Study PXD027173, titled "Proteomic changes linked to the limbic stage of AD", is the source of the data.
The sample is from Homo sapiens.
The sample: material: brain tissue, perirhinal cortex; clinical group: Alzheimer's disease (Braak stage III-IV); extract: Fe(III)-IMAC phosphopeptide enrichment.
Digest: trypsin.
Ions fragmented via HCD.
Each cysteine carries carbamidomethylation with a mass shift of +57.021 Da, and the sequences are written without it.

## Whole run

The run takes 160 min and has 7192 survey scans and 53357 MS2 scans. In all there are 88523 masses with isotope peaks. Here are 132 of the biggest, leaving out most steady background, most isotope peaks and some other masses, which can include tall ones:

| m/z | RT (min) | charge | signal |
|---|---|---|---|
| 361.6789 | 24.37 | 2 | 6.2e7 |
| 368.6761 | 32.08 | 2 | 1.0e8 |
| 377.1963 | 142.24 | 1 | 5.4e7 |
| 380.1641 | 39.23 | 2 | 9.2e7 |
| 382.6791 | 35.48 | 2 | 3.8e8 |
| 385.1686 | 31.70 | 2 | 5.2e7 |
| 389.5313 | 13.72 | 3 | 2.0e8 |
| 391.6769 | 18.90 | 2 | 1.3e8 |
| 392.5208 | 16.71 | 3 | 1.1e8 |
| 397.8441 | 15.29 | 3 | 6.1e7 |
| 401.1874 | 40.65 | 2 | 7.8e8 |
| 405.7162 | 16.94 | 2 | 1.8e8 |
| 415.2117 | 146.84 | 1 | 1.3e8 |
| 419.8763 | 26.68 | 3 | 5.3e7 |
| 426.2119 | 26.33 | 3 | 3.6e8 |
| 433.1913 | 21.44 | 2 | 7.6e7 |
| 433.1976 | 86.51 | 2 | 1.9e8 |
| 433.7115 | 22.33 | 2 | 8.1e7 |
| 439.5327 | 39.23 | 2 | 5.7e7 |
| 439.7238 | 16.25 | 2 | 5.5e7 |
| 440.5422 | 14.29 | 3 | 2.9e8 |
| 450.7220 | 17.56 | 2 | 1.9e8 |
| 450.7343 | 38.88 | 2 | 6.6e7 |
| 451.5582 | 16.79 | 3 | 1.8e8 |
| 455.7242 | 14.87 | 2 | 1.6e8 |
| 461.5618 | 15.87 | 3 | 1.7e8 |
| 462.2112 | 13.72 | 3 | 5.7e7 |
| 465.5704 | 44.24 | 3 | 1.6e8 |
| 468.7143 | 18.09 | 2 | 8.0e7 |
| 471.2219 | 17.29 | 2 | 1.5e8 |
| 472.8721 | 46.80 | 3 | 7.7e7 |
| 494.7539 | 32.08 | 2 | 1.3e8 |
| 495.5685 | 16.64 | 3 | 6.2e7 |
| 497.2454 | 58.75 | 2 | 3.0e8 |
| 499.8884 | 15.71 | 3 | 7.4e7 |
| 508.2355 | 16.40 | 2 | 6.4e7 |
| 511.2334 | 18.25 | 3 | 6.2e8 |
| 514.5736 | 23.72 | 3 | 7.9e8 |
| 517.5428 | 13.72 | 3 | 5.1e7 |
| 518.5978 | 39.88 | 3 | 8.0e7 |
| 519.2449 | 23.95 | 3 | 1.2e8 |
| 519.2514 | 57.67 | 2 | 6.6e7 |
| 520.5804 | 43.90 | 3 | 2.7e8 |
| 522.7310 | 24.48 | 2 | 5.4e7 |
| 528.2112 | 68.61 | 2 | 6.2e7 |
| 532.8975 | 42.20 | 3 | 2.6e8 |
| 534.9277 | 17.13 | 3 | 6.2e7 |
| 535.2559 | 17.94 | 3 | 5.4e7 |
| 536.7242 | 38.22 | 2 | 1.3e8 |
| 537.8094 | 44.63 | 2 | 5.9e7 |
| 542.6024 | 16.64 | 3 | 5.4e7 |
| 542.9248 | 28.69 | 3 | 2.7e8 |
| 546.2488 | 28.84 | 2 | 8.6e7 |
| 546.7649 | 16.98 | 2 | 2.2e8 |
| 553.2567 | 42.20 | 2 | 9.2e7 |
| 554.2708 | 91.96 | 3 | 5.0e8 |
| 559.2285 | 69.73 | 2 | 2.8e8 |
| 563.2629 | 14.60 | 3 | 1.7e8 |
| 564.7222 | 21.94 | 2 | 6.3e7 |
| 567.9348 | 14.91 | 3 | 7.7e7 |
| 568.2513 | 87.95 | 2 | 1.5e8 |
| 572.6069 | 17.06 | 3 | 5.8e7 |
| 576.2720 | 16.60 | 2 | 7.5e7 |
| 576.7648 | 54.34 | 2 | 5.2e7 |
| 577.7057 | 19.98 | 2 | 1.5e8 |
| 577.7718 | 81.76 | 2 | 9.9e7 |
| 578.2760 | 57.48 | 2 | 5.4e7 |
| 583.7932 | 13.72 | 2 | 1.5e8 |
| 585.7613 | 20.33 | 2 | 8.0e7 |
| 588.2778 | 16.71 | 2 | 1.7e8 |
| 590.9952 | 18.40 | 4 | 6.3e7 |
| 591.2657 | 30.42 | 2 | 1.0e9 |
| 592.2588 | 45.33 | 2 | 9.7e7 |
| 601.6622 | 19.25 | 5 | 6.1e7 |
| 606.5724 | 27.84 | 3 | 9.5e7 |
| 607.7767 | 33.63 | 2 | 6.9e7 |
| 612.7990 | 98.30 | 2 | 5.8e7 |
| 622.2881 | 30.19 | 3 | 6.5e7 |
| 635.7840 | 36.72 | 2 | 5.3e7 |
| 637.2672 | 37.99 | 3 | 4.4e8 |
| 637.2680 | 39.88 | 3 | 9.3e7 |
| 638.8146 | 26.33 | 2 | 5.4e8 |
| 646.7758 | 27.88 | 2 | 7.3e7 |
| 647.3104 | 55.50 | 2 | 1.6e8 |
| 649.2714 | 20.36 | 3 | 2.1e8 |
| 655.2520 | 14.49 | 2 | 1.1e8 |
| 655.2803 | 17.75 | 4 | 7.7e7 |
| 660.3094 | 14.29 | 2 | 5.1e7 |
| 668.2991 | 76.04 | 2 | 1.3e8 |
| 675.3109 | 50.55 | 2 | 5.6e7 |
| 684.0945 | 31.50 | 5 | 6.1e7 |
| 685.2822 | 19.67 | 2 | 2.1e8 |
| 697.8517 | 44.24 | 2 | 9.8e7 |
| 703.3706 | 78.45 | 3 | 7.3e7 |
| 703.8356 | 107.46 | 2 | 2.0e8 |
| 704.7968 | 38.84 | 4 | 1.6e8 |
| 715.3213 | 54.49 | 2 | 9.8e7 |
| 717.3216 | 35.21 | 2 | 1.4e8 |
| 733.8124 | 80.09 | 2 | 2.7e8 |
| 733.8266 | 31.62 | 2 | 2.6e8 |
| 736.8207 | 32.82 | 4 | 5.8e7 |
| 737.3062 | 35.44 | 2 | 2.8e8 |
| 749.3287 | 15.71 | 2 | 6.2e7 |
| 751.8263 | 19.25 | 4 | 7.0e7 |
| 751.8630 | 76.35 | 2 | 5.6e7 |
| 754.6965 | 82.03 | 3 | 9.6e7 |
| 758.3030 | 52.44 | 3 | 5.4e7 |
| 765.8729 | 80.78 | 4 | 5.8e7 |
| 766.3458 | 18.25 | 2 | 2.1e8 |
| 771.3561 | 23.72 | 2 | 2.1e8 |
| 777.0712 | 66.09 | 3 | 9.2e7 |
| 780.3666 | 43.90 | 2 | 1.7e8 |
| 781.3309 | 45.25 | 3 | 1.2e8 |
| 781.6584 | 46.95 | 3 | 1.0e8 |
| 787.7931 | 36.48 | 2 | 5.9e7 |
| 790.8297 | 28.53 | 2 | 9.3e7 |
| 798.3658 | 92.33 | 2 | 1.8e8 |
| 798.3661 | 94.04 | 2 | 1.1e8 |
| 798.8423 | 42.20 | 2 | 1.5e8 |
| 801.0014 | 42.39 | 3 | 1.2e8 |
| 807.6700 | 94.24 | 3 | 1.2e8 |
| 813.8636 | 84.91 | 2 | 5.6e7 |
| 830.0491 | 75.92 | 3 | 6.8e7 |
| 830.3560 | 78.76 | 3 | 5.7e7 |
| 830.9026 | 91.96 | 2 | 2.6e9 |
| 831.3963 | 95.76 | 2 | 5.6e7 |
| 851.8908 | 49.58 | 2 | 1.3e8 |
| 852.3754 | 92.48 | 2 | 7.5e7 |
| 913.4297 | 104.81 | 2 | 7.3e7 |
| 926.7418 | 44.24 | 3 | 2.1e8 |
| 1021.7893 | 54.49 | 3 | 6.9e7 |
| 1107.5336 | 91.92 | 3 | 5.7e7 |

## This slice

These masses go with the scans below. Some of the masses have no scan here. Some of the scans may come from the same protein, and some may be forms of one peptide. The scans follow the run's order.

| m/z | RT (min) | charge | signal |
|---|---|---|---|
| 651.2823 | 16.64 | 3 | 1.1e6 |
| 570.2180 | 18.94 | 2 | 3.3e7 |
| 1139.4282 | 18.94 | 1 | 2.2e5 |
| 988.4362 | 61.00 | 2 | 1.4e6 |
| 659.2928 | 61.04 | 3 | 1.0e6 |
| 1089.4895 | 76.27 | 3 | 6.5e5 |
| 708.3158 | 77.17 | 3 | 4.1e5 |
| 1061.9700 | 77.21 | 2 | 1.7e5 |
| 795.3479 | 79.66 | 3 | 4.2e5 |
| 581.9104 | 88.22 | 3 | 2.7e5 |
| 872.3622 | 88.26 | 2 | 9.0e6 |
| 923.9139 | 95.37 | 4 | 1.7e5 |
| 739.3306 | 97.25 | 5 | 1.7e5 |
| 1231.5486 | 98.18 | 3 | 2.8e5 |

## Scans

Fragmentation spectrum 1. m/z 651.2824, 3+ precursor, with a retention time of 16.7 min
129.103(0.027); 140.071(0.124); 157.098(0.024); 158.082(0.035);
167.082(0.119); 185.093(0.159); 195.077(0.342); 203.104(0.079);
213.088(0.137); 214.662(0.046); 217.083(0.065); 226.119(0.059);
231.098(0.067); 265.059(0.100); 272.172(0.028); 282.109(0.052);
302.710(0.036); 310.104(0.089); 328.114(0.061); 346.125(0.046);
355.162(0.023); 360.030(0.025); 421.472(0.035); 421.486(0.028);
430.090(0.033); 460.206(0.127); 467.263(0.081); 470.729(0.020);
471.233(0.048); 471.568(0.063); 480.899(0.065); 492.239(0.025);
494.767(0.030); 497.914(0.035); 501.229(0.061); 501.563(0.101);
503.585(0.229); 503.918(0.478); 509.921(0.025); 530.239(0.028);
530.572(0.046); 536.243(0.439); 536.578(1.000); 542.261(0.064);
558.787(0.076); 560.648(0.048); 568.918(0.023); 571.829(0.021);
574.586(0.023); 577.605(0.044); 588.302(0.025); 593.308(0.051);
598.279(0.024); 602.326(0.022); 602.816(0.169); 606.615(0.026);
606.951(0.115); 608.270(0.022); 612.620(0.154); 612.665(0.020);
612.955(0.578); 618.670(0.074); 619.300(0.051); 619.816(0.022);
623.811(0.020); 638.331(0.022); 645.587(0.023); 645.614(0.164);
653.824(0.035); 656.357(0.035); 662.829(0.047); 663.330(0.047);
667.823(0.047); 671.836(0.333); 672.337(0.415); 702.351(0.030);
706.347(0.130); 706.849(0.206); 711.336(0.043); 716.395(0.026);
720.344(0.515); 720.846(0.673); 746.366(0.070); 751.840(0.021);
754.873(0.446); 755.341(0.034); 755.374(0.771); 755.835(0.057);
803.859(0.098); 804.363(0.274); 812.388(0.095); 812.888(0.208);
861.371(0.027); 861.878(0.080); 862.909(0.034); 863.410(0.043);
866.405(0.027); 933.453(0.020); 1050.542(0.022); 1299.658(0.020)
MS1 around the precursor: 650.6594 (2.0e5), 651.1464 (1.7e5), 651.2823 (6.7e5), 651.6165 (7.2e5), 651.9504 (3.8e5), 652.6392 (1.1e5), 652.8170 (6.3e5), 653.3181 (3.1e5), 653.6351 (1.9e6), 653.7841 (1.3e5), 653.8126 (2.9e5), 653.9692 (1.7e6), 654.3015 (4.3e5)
Peak annotations: 460.206 = y4, 588.302 = y5, 716.395 = y6, 558.787 = y9++, 671.836 = y11++, 755.341 = y12++, 803.859 = y13++, 536.243 = y13+++, 861.371 = y14++, 574.586 = y14+++, 608.270 = y15+++, 231.098 = b2, 346.125 = b3, 217.083 = y2-H2O, 662.829 = y11-H2O++, 706.347 = y12-H3PO4++, 754.873 = y13-H3PO4++, 812.388 = y14-H3PO4++, 862.909 = y15-H3PO4++, 213.088 = b2-H2O, 328.114 = b3-H2O, 746.366 = b13-H3PO4++, 203.104 = a2, 645.614 = precursor-NH3+++, 663.330 = y11-H2O++ iso1, 672.337 = y11++ iso1, 706.849 = y12-H3PO4++ iso1, 755.374 = y13-H3PO4++ iso1, 755.835 = y12++ iso1, 863.410 = y15-H3PO4++ iso1
Peptide call: ETDPS(ph)PEERDKKPQES [confident]
Source protein: Band 4.1-like protein 1 (EPB41L1, Q9H4G0)

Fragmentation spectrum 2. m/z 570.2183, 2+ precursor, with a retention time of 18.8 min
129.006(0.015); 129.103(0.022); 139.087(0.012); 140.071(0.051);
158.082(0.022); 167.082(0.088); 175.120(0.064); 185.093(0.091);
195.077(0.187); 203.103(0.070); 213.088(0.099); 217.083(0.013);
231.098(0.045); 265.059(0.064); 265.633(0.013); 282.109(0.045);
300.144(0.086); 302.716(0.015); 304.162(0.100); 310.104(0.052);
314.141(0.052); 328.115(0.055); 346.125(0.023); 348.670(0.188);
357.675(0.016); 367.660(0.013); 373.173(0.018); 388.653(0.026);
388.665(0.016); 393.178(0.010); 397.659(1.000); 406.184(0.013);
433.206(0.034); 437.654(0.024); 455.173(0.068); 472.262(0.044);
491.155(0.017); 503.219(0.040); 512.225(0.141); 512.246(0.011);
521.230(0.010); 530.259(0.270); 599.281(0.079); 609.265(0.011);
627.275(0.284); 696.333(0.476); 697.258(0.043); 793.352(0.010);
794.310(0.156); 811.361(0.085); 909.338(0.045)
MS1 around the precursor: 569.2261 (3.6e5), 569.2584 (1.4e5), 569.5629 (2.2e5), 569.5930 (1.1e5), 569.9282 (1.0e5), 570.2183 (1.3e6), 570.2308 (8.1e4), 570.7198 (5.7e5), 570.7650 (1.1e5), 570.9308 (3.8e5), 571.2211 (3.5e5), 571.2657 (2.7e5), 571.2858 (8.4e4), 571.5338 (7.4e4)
Against scan 1, the neutral mass is about 812.40 Da lighter. The peaks in common include scan 1's b2 and b3. Moved by the same mass, divided by the ion's charge: scan 1's y11++ to 265.633 (y4++ here), y13++ to 397.659 (y6++ here), y14++ to 455.173 (y7++ here).
Peak annotations: 175.120 = y1, 304.162 = y2, 433.206 = y3, 530.259 = y4, 265.633 = y4++, 697.258 = y5, 794.310 = y6, 397.659 = y6++, 909.338 = y7, 455.173 = y7++, 231.098 = b2, 346.125 = b3, 512.246 = y4-H2O, 599.281 = y5-H3PO4, 300.144 = y5-H3PO4++, 696.333 = y6-H3PO4, 348.670 = y6-H3PO4++, 388.653 = y6-H2O++, 811.361 = y7-H3PO4, 406.184 = y7-H3PO4++, 213.088 = b2-H2O, 328.115 = b3-H2O, 203.103 = a2, 521.230 = precursor-H3PO4++, 217.083 = TD internal, 265.059 = PS(ph) internal, 491.155 = PS(ph)PE internal
Peptide call: ETDPS(ph)PEER [confident]
Source protein: Band 4.1-like protein 1 (EPB41L1, Q9H4G0)

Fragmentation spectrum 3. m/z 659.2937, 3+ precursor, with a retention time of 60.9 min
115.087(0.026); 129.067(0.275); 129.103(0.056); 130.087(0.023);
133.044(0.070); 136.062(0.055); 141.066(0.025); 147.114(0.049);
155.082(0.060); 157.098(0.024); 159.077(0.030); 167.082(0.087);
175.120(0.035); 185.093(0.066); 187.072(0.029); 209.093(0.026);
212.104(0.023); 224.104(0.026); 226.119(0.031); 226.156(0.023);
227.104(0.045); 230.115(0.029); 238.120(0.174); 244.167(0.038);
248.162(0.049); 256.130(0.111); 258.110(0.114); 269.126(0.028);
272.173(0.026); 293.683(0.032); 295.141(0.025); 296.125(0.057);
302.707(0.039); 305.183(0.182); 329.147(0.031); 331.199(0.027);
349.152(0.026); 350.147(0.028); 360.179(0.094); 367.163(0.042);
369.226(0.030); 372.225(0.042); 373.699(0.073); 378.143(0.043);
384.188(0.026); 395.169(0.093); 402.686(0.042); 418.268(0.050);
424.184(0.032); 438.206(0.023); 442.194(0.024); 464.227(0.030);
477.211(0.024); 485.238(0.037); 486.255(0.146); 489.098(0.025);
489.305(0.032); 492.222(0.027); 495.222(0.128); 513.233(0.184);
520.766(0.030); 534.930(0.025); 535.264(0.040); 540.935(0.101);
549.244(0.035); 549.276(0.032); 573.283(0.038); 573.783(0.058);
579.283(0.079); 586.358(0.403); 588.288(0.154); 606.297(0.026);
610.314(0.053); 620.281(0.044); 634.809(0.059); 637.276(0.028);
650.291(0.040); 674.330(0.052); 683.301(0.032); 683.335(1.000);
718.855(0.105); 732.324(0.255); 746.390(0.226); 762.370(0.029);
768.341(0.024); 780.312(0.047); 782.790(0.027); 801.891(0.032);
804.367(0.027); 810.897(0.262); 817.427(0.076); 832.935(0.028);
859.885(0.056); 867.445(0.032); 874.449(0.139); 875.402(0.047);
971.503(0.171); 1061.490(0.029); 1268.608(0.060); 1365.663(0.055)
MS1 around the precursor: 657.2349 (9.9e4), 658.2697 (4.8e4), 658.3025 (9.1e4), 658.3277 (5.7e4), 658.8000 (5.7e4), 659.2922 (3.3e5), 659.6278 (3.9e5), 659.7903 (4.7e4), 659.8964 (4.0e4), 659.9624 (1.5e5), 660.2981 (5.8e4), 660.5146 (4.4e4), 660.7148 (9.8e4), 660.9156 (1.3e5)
Peak annotations: 147.114 = y1, 248.162 = y2, 305.183 = y3, 418.268 = y4, 489.305 = y5, 586.358 = y6, 293.683 = y6++, 746.390 = y7, 373.699 = y7++, 817.427 = y8, 874.449 = y9, 971.503 = y10, 486.255 = y10++, 732.324 = y16++, 859.885 = y19++, 129.067 = b2, 258.110 = b3, 442.194 = b5, 513.233 = b6, 129.103 = y1-H2O, 130.087 = y1-NH3, 520.766 = y11-H3PO4++, 549.276 = y12-H3PO4++, 606.297 = y14-H3PO4++, 1268.608 = y15-H3PO4, 634.809 = y15-H3PO4++, 1365.663 = y16-H3PO4, 683.335 = y16-H3PO4++, 718.855 = y17-H3PO4++, 762.370 = y18-H3PO4++, 810.897 = y19-H3PO4++, 424.184 = b5-H2O, 495.222 = b6-H2O, 230.115 = a3, 485.238 = a6, 141.066 = SA-H2O internal, 155.082 = PG internal, 157.098 = PS-CO internal, 159.077 = SA internal, 167.082 = PS-H2O internal, 185.093 = PS internal, 209.093 = EP-H2O internal, 212.104 = PGG internal, 226.119 = APG internal, 227.104 = EP internal, 238.120 = PSA-H2O internal, 256.130 = PSA internal, 269.126 = PGGG internal, 133.044 = imm(C(cam))
Peptide call: GAEPSAPGGGGS(ph)PGACPALGTK [confident]
Source protein: Reticulon-3 (RTN3, O95197)

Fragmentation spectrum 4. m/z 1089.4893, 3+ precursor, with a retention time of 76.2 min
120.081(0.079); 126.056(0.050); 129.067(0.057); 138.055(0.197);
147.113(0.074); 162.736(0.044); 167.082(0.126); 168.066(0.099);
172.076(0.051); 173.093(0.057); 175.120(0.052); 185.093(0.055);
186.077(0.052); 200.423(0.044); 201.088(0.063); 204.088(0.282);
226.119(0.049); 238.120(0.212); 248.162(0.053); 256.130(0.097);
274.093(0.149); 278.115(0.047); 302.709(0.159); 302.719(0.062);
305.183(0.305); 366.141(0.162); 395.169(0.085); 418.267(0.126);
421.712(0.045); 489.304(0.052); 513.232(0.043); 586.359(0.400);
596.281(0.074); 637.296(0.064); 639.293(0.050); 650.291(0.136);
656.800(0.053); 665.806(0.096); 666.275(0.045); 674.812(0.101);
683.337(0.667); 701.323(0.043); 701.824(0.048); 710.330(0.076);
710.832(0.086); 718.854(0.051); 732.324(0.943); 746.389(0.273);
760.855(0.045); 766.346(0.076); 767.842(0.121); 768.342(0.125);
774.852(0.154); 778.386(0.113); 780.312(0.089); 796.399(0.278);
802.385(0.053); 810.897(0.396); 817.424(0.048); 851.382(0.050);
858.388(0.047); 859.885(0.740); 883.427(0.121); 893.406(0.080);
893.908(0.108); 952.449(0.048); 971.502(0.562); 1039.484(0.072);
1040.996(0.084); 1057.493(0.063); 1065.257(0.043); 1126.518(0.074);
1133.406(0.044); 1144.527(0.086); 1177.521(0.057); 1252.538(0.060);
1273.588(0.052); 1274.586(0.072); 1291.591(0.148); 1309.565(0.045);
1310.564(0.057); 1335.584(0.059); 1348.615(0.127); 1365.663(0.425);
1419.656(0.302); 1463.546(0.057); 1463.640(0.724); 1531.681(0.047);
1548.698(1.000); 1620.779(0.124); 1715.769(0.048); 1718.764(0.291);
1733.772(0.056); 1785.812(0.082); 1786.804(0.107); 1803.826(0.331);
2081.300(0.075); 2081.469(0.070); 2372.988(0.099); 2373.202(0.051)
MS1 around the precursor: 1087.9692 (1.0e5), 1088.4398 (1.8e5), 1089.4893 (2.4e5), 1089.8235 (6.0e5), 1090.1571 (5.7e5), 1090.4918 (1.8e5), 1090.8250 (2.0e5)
Relative to scan 3, this peptide measures about 1290.59 Da heavier. Recurring here: that scan's y4, y5, y6, y7, y8, y10, y16++ and y19++. Shifted by that mass: that scan's b2 to 1419.656 (b15 here), b3 to 1548.698 (b16 here), b6 to 1803.826 (b19 here).
Peak annotations: 147.113 = y1, 248.162 = y2, 305.183 = y3, 418.267 = y4, 489.304 = y5, 586.359 = y6, 746.389 = y7, 817.424 = y8, 971.502 = y10, 1252.538 = y13, 1309.565 = y14, 1463.640 = y16, 732.324 = y16++, 767.842 = y17++, 1718.764 = y19, 859.885 = y19++, 596.281 = b6, 796.399 = b8, 883.427 = b9, 1057.493 = b11, 1144.527 = b12, 1291.591 = b13, 1348.615 = b14, 674.812 = b14++, 1419.656 = b15, 710.330 = b15++, 1548.698 = b16, 774.852 = b16++, 1803.826 = b19, 1177.521 = y12-H2O, 1365.663 = y16-H3PO4, 683.337 = y16-H3PO4++, 718.854 = y17-H3PO4++, 1620.779 = y19-H3PO4, 810.897 = y19-H3PO4++, 226.119 = b3-H2O, 778.386 = b8-H2O, 952.449 = b10-H2O, 1039.484 = b11-H2O, 1126.518 = b12-H2O, 1273.588 = b13-H2O, 637.296 = b13-H2O++, 665.806 = b14-H2O++, 701.323 = b15-H2O++, 701.824 = b15-NH3++, 1531.681 = b16-NH3, 766.346 = b16-NH3++, 1715.769 = b18-NH3, 858.388 = b18-NH3++, 1785.812 = b19-H2O, 1786.804 = b19-NH3, 893.406 = b19-H2O++, 893.908 = b19-NH3++, 129.067 = GA internal, 167.082 = PS-H2O internal, 173.093 = AT internal, 185.093 = PS internal, 201.088 = AE internal, 238.120 = PSA-H2O internal, 256.130 = PSA internal, 120.081 = imm(F), 710.832 = b15++ iso1, 768.342 = y17++ iso1, 1274.586 = b13-H2O iso1, 1310.564 = y14 iso1
Peptide call: AATQSHSISSSSFGAEPSAPGGGGS(ph)PGACPALGTK [confident]
Source protein: Reticulon-3 (RTN3, O95197)

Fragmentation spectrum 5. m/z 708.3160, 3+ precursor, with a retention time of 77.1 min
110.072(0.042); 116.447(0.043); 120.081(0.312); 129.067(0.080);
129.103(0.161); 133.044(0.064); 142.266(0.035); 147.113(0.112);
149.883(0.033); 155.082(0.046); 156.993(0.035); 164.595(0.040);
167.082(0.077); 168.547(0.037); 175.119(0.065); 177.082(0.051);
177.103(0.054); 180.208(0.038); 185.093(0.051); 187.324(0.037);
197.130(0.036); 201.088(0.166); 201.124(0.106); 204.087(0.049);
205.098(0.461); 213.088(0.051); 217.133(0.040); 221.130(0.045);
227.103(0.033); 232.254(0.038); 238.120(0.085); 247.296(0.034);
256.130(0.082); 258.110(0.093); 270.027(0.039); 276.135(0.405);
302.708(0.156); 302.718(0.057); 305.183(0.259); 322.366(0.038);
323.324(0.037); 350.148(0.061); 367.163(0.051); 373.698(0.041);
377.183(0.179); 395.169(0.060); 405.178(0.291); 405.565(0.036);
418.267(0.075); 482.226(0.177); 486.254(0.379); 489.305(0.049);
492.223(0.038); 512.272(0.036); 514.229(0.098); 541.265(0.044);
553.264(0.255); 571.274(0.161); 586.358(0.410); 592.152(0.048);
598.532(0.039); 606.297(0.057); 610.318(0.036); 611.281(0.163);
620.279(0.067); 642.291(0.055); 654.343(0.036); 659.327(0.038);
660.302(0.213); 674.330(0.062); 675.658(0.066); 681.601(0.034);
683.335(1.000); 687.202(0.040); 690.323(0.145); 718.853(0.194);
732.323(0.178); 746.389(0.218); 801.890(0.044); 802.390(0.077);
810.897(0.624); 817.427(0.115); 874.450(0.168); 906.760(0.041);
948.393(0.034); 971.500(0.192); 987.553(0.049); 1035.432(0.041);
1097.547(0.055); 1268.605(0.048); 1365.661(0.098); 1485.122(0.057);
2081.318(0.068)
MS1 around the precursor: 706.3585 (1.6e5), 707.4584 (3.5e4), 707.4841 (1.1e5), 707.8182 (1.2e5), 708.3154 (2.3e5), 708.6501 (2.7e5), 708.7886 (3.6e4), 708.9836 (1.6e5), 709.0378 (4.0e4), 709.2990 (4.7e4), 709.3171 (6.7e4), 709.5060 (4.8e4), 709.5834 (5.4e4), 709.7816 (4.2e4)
Against scan 3, this peptide measures about 147.07 Da heavier. Recurring here: that scan's y6, y7, y7++, y8, y9, y10, y10++ and y16++. Shifted by that mass: scan 3's b2 to 276.135 (b3 here), b3 to 405.178 (b4 here), b6 to 660.302 (b7 here).
Peak annotations: 147.113 = y1, 305.183 = y3, 418.267 = y4, 489.305 = y5, 586.358 = y6, 746.389 = y7, 373.698 = y7++, 817.427 = y8, 874.450 = y9, 971.500 = y10, 486.254 = y10++, 732.323 = y16++, 205.098 = b2, 276.135 = b3, 405.178 = b4, 660.302 = b7, 129.103 = y1-H2O, 201.124 = y4-NH3++, 1097.547 = y12-H3PO4, 606.297 = y14-H3PO4++, 1268.605 = y15-H3PO4, 1365.661 = y16-H3PO4, 683.335 = y16-H3PO4++, 718.853 = y17-H3PO4++, 810.897 = y19-H3PO4++, 642.291 = b7-H2O, 177.103 = a2, 377.183 = a4, 675.658 = precursor-H3PO4+++, 129.067 = GA internal, 155.082 = PG internal, 167.082 = PS-H2O internal, 185.093 = PS internal, 201.088 = AE internal, 227.103 = EP internal, 238.120 = PSA-H2O internal, 256.130 = PSA internal, 258.110 = GAE internal, 120.081 = imm(F), 133.044 = imm(C(cam))
Peptide call: FGAEPSAPGGGGS(ph)PGACPALGTK [confident]
Source protein: Reticulon-3 (RTN3, O95197)

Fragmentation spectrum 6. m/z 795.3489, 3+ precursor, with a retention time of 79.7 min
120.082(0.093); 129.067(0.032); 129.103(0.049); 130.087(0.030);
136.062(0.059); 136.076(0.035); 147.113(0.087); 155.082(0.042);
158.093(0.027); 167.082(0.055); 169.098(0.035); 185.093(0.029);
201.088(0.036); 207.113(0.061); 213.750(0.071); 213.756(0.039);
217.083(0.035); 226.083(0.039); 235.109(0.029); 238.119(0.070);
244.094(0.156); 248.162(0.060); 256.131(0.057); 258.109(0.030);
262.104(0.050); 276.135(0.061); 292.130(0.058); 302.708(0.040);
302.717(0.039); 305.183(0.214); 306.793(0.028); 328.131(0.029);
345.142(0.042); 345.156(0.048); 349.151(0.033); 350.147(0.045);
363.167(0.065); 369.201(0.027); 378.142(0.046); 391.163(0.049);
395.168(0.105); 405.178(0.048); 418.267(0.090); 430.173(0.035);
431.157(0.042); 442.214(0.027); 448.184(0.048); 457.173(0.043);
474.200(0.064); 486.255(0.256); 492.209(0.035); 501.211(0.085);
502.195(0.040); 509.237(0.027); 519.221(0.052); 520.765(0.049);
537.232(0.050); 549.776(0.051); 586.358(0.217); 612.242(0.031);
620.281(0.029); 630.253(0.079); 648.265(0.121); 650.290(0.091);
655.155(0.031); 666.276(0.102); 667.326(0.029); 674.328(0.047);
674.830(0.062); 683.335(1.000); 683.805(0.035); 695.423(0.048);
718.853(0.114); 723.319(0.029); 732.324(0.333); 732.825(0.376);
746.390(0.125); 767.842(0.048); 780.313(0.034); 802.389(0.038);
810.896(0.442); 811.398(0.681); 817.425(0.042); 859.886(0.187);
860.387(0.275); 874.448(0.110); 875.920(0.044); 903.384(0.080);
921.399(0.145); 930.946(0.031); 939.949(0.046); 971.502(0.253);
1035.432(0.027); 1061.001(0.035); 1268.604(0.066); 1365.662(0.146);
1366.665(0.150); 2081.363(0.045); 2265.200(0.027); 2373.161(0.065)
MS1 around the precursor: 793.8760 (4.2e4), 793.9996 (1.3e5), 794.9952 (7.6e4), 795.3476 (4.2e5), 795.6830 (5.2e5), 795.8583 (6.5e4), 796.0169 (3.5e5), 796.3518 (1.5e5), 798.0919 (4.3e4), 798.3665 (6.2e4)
Against scan 5, the neutral mass is about 261.10 Da heavier. The peaks in common include scan 5's y4, y6, y7, y8, y9, y10, y10++ and y16++. Moved by the same mass: scan 5's b3 to 537.232 (b6 here), b4 to 666.276 (b7 here), b7 to 921.399 (b10 here).
Peak annotations: 147.113 = y1, 248.162 = y2, 305.183 = y3, 418.267 = y4, 586.358 = y6, 746.390 = y7, 817.425 = y8, 874.448 = y9, 971.502 = y10, 486.255 = y10++, 732.324 = y16++, 767.842 = y17++, 859.886 = y19++, 262.104 = b3, 537.232 = b6, 666.276 = b7, 921.399 = b10, 129.103 = y1-H2O, 130.087 = y1-NH3, 520.765 = y11-H3PO4++, 1268.604 = y15-H3PO4, 1365.662 = y16-H3PO4, 683.335 = y16-H3PO4++, 723.319 = y16-H2O++, 718.853 = y17-H3PO4++, 810.896 = y19-H3PO4++, 244.094 = b3-H2O, 391.163 = b4-H2O, 448.184 = b5-H2O, 519.221 = b6-H2O, 648.265 = b7-H2O, 903.384 = b10-H2O, 509.237 = a6, 129.067 = GA internal, 155.082 = PG internal, 167.082 = PS-H2O internal, 169.098 = AP internal, 185.093 = PS internal, 201.088 = AE internal, 207.113 = SF-CO internal, 235.109 = SF internal, 238.119 = PSA-H2O internal, 256.131 = PSA internal, 258.109 = GAE internal, 276.135 = FGA internal, 292.130 = SFG internal, 363.167 = SFGA internal, 405.178 = FGAE internal, 442.214 = CPAL internal, 120.082 = imm(F), 732.825 = y16++ iso1, 811.398 = y19-H3PO4++ iso1, 860.387 = y19++ iso1, 1366.665 = y16-H3PO4 iso1
Peptide call: SSSFGAEPSAPGGGGS(ph)PGACPALGTK [confident]
Source protein: Reticulon-3 (RTN3, O95197)

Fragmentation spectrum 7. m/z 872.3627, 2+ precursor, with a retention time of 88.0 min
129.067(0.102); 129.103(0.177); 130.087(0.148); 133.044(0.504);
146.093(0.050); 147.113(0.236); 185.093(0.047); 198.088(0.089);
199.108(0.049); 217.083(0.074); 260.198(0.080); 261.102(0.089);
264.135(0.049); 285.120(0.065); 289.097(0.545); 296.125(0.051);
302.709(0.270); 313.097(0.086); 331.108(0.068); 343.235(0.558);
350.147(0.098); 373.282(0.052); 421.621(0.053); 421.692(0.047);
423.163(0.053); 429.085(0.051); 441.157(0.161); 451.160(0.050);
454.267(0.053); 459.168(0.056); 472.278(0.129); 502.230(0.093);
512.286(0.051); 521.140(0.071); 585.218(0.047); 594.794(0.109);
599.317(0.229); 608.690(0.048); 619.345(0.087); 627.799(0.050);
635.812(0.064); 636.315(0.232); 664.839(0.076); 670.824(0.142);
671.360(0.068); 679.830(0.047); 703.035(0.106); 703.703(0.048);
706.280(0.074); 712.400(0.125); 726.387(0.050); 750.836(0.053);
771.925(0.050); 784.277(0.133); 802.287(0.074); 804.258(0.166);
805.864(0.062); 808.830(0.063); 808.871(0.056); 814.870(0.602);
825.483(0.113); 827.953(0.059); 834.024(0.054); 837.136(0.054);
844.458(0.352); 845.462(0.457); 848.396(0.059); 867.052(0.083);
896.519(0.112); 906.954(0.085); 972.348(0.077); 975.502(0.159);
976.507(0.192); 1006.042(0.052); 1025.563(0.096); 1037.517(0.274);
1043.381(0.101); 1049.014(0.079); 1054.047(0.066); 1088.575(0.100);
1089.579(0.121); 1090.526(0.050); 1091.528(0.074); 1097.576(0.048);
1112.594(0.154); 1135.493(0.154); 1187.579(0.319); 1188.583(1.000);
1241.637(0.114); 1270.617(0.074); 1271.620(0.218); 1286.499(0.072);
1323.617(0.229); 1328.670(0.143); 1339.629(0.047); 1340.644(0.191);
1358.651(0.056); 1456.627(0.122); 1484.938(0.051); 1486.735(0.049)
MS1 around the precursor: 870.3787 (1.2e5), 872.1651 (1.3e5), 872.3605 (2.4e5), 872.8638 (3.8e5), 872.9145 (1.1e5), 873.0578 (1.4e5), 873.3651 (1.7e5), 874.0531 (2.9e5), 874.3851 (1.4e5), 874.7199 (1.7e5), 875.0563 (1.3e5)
Peak annotations: 147.113 = y1, 343.235 = y3, 472.278 = y4, 619.345 = y5, 844.458 = y7, 975.502 = y8, 1090.526 = y9, 1187.579 = y10, 129.067 = b2, 289.097 = b3, 129.103 = y1-H2O, 130.087 = y1-NH3, 454.267 = y4-H2O, 1270.617 = y11-H3PO4, 635.812 = y11-H3PO4++, 459.168 = b5-H3PO4, 802.287 = b8-H3PO4, 261.102 = a3, 429.085 = CST(ph) internal, 502.230 = PQFE internal, 133.044 = imm(C(cam)), 976.507 = y8 iso1
Peptide call: GACST(ph)PDMPQFEPVK [probable]
Source protein: Band 4.1-like protein 1 (EPB41L1, Q9H4G0)

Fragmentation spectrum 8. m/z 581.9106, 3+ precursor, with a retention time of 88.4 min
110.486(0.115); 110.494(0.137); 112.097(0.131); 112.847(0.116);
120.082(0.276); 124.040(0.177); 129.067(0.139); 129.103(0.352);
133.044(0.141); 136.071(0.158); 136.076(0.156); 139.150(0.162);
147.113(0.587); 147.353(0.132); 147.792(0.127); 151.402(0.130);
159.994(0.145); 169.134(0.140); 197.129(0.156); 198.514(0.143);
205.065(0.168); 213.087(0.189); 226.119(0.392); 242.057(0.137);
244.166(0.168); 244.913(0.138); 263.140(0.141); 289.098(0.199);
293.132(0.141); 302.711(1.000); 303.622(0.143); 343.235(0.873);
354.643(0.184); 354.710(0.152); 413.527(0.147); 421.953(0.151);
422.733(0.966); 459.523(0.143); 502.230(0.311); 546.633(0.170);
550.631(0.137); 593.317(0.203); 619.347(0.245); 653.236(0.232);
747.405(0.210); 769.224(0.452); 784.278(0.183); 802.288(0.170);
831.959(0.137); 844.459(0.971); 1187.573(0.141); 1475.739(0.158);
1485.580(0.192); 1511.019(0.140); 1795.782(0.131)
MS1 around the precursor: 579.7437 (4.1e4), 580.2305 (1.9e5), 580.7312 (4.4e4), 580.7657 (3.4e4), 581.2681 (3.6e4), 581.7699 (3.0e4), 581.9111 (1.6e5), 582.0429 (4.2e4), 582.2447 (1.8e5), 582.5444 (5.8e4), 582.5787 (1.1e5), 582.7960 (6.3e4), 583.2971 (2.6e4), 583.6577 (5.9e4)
The same neutral mass as scan 7, in a different charge state and at about the same time. The peaks in common include scan 7's b2, b3, y1, y3, y5, y7 and y10.
Peak annotations: 147.113 = y1, 343.235 = y3, 619.347 = y5, 747.405 = y6, 844.459 = y7, 422.733 = y7++, 1187.573 = y10, 129.067 = b2, 289.098 = b3, 769.224 = b7, 129.103 = y1-H2O, 802.288 = b8-H3PO4, 502.230 = PQFE internal, 120.082 = imm(F), 133.044 = imm(C(cam))
Peptide call: GACST(ph)PDMPQFEPVK [likely]; or GACS(ph)TPDMPQFEPVK [unlikely]
Source protein: Band 4.1-like protein 1 (EPB41L1, Q9H4G0)

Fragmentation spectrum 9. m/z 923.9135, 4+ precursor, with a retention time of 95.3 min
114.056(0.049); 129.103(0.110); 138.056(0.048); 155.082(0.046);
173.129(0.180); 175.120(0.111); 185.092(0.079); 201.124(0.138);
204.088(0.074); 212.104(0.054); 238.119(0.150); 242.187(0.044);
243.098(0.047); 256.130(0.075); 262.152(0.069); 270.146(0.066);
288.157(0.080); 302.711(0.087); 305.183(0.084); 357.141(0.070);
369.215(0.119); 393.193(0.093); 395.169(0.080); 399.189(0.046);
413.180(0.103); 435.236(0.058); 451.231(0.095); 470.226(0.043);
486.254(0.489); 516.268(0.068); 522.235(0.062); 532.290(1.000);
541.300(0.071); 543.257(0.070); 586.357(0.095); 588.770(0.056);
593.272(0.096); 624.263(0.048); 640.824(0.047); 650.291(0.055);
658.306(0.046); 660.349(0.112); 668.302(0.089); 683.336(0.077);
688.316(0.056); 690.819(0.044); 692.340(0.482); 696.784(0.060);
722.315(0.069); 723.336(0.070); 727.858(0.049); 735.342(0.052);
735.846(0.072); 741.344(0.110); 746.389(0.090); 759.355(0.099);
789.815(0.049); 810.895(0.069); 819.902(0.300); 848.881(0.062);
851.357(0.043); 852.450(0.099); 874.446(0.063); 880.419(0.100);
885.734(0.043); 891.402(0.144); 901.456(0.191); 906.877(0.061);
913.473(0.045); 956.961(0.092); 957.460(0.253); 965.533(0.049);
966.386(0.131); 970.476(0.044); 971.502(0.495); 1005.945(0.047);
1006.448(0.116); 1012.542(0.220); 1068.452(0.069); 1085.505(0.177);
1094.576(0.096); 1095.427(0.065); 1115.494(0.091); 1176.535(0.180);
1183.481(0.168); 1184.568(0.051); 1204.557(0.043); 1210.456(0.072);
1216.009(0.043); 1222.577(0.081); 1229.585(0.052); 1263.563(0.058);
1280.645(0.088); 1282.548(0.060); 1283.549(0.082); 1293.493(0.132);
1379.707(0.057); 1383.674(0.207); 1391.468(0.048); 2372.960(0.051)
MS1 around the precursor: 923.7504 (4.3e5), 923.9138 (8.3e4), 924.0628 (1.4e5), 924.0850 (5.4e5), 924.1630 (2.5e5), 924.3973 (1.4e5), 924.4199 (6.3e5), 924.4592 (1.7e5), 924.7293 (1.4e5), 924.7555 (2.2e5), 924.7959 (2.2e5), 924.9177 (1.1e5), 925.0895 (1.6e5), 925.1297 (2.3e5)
Peak annotations: 305.183 = y3, 586.357 = y6, 746.389 = y7, 874.446 = y9, 971.502 = y10, 486.254 = y10++, 1383.674 = y16, 692.340 = y16++, 727.858 = y17++, 819.902 = y19++, 114.056 = b1, 243.098 = b2, 1222.577 = b12, 129.103 = y1-H2O, 288.157 = y3-NH3, 201.124 = y4-NH3++, 683.336 = y16-H2O++, 810.895 = y19-H2O++, 1204.557 = b12-H2O, 212.104 = PGG internal, 238.119 = PSA-H2O internal, 256.130 = PSA internal, 413.180 = PGGGGS internal
Peptide call: (ac)-AEPSAATQSHSISSS(ph)SFGAEPSAPGGGGSPGACPALGTK [unlikely]; or (ac)-AEPSAATQSHSISS(ph)SSFGAEPSAPGGGGSPGACPALGTK [unlikely]; or (ac)-AEPSAATQSHSISSSS(ph)FGAEPSAPGGGGSPGACPALGTK [unlikely]; or (ac)-AEPSAATQSHSIS(ph)SSSFGAEPSAPGGGGSPGACPALGTK [unlikely]
Source protein: Reticulon-3 (RTN3, O95197), if the peptide is right

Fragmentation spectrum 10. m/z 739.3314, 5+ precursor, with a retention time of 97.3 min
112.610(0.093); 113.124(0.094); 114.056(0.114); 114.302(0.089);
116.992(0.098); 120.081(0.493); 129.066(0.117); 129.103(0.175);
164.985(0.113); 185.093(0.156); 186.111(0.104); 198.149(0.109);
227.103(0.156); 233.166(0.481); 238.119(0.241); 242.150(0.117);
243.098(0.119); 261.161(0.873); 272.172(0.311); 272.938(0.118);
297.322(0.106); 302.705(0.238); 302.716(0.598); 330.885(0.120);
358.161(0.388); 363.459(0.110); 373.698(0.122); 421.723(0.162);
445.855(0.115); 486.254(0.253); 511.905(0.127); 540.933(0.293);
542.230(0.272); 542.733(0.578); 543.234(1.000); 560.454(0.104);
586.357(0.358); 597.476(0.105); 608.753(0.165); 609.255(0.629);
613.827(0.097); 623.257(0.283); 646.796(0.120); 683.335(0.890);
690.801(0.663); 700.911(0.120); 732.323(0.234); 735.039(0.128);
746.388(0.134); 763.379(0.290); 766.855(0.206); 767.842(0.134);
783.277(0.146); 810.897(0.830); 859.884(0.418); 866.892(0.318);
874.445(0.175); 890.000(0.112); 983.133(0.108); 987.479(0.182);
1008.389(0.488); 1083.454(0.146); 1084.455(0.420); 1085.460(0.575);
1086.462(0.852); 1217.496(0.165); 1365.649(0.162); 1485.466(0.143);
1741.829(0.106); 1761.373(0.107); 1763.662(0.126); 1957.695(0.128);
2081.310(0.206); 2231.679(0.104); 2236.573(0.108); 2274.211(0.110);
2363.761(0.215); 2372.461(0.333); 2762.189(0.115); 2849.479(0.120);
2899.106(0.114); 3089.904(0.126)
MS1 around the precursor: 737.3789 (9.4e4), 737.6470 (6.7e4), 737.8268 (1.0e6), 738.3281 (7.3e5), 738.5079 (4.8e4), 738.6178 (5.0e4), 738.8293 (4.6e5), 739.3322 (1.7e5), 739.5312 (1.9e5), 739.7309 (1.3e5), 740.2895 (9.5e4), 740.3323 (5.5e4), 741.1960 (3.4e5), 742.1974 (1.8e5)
Relative to scan 4, the neutral mass is about 426.17 Da heavier. Recurring here: scan 4's y6, y7, y16++, y17++ and y19++.
Peak annotations: 586.357 = y6, 746.388 = y7, 373.698 = y7++, 874.445 = y9, 486.254 = y10++, 732.323 = y16++, 767.842 = y17++, 859.884 = y19++, 114.056 = b1, 243.098 = b2, 129.103 = y1-H2O, 683.335 = y16-H3PO4++, 810.897 = y19-H3PO4++, 646.796 = b13-NH3++, 242.150 = ALG internal, 120.081 = imm(F)
Peptide call: (ac)-AEPSAATQSHSISSSSFGAEPSAPGGGGS(ph)PGACPALGTK [possible]
Source protein: Reticulon-3 (RTN3, O95197), if the peptide is right

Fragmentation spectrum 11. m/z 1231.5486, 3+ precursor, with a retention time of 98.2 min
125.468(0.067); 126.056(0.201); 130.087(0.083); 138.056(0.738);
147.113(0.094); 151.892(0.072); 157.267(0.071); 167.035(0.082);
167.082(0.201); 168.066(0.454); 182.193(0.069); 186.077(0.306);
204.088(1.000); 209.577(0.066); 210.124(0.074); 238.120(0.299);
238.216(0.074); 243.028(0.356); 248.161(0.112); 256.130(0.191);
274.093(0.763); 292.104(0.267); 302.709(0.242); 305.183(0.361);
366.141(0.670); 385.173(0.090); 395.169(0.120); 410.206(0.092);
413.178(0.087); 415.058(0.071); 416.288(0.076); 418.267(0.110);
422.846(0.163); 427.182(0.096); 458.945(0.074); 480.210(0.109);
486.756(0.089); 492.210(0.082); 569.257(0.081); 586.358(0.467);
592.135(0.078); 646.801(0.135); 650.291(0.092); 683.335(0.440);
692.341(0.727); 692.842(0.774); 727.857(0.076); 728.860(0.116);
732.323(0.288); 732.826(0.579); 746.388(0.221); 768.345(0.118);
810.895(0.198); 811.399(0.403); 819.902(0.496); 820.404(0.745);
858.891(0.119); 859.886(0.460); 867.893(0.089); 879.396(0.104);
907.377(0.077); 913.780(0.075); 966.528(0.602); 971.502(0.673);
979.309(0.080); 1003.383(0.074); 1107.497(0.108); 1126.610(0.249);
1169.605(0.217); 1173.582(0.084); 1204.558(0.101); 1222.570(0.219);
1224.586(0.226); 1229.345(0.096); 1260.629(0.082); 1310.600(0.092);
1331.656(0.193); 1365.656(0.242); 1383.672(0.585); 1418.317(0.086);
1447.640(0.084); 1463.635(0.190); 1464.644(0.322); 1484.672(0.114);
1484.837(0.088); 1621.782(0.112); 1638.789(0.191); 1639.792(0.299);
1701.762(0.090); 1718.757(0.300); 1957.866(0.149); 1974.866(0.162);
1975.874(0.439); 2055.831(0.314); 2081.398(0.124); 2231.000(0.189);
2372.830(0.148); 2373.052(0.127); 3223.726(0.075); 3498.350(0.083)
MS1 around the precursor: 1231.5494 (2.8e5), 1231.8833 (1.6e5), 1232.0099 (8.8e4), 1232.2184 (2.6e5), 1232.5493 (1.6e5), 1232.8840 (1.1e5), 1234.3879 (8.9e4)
Relative to scan 4, the neutral mass is about 426.18 Da heavier. Shared peaks include scan 4's y4, y6, y7, y10, y16, y16++, y19 and y19++. Moved by the same mass: scan 4's b8 to 1222.570 (b12 here), b16 to 1974.866 (b20 here).
Peak annotations: 147.113 = y1, 248.161 = y2, 305.183 = y3, 418.267 = y4, 586.358 = y6, 746.388 = y7, 971.502 = y10, 1463.635 = y16, 732.323 = y16++, 1718.757 = y19, 859.886 = y19++, 1975.874 = y22, 427.182 = b4, 569.257 = b6, 1222.570 = b12, 1974.866 = b20, 130.087 = y1-NH3, 1365.656 = y16-H3PO4, 683.335 = y16-H3PO4++, 810.895 = y19-H3PO4++, 480.210 = b5-H2O, 1204.558 = b12-H2O, 646.801 = b13-NH3++, 879.396 = b18-NH3++, 1957.866 = b20-NH3, 238.120 = PSA-H2O internal, 256.130 = PSA internal, 385.173 = EPSA internal, 410.206 = PSAPG internal, 1464.644 = y16 iso1
Peptide call: (ac)-AEPSAATQSHSISSSSFGAEPSAPGGGGS(ph)PGACPALGTK [probable]
Source protein: Reticulon-3 (RTN3, O95197)

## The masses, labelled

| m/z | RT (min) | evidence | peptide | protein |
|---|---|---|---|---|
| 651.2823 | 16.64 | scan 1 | ETDPS(ph)PEERDKKPQES | EPB41L1 |
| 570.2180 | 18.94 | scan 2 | ETDPS(ph)PEER | EPB41L1 |
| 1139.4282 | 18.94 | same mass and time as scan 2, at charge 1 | ETDPS(ph)PEER | EPB41L1 |
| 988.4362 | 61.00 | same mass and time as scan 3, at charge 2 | GAEPSAPGGGGS(ph)PGACPALGTK | RTN3 |
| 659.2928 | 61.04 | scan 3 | GAEPSAPGGGGS(ph)PGACPALGTK | RTN3 |
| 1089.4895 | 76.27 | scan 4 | AATQSHSISSSSFGAEPSAPGGGGS(ph)PGACPALGTK | RTN3 |
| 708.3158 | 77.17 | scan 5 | FGAEPSAPGGGGS(ph)PGACPALGTK | RTN3 |
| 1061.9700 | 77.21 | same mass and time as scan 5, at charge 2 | FGAEPSAPGGGGS(ph)PGACPALGTK | RTN3 |
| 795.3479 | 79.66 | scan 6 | SSSFGAEPSAPGGGGS(ph)PGACPALGTK | RTN3 |
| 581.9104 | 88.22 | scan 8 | GACST(ph)PDMPQFEPVK (site uncertain) | EPB41L1 |
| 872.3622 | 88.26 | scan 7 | GACST(ph)PDMPQFEPVK | EPB41L1 |
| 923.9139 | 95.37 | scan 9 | (ac)-AEPSAATQSHSISSS(ph)SFGAEPSAPGGGGSPGACPALGTK (only a guess) | RTN3, if the peptide is right |
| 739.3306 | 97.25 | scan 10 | (ac)-AEPSAATQSHSISSSSFGAEPSAPGGGGS(ph)PGACPALGTK (uncertain) | RTN3, if the peptide is right |
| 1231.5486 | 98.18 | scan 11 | (ac)-AEPSAATQSHSISSSSFGAEPSAPGGGGS(ph)PGACPALGTK | RTN3 |

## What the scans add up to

- Scans 1, 2, 7 and 8: 3 peptides of Band 4.1-like protein 1 (EPB41L1, Q9H4G0). These scans cover residues 682-696 and 866-881 of its 881 residues.
- Scans 3, 4, 5, 6 and 11: 5 peptides of Reticulon-3 (RTN3, O95197). These scans cover residues 2-40 of its 1032 residues. Scans 9 and 10 may belong here too.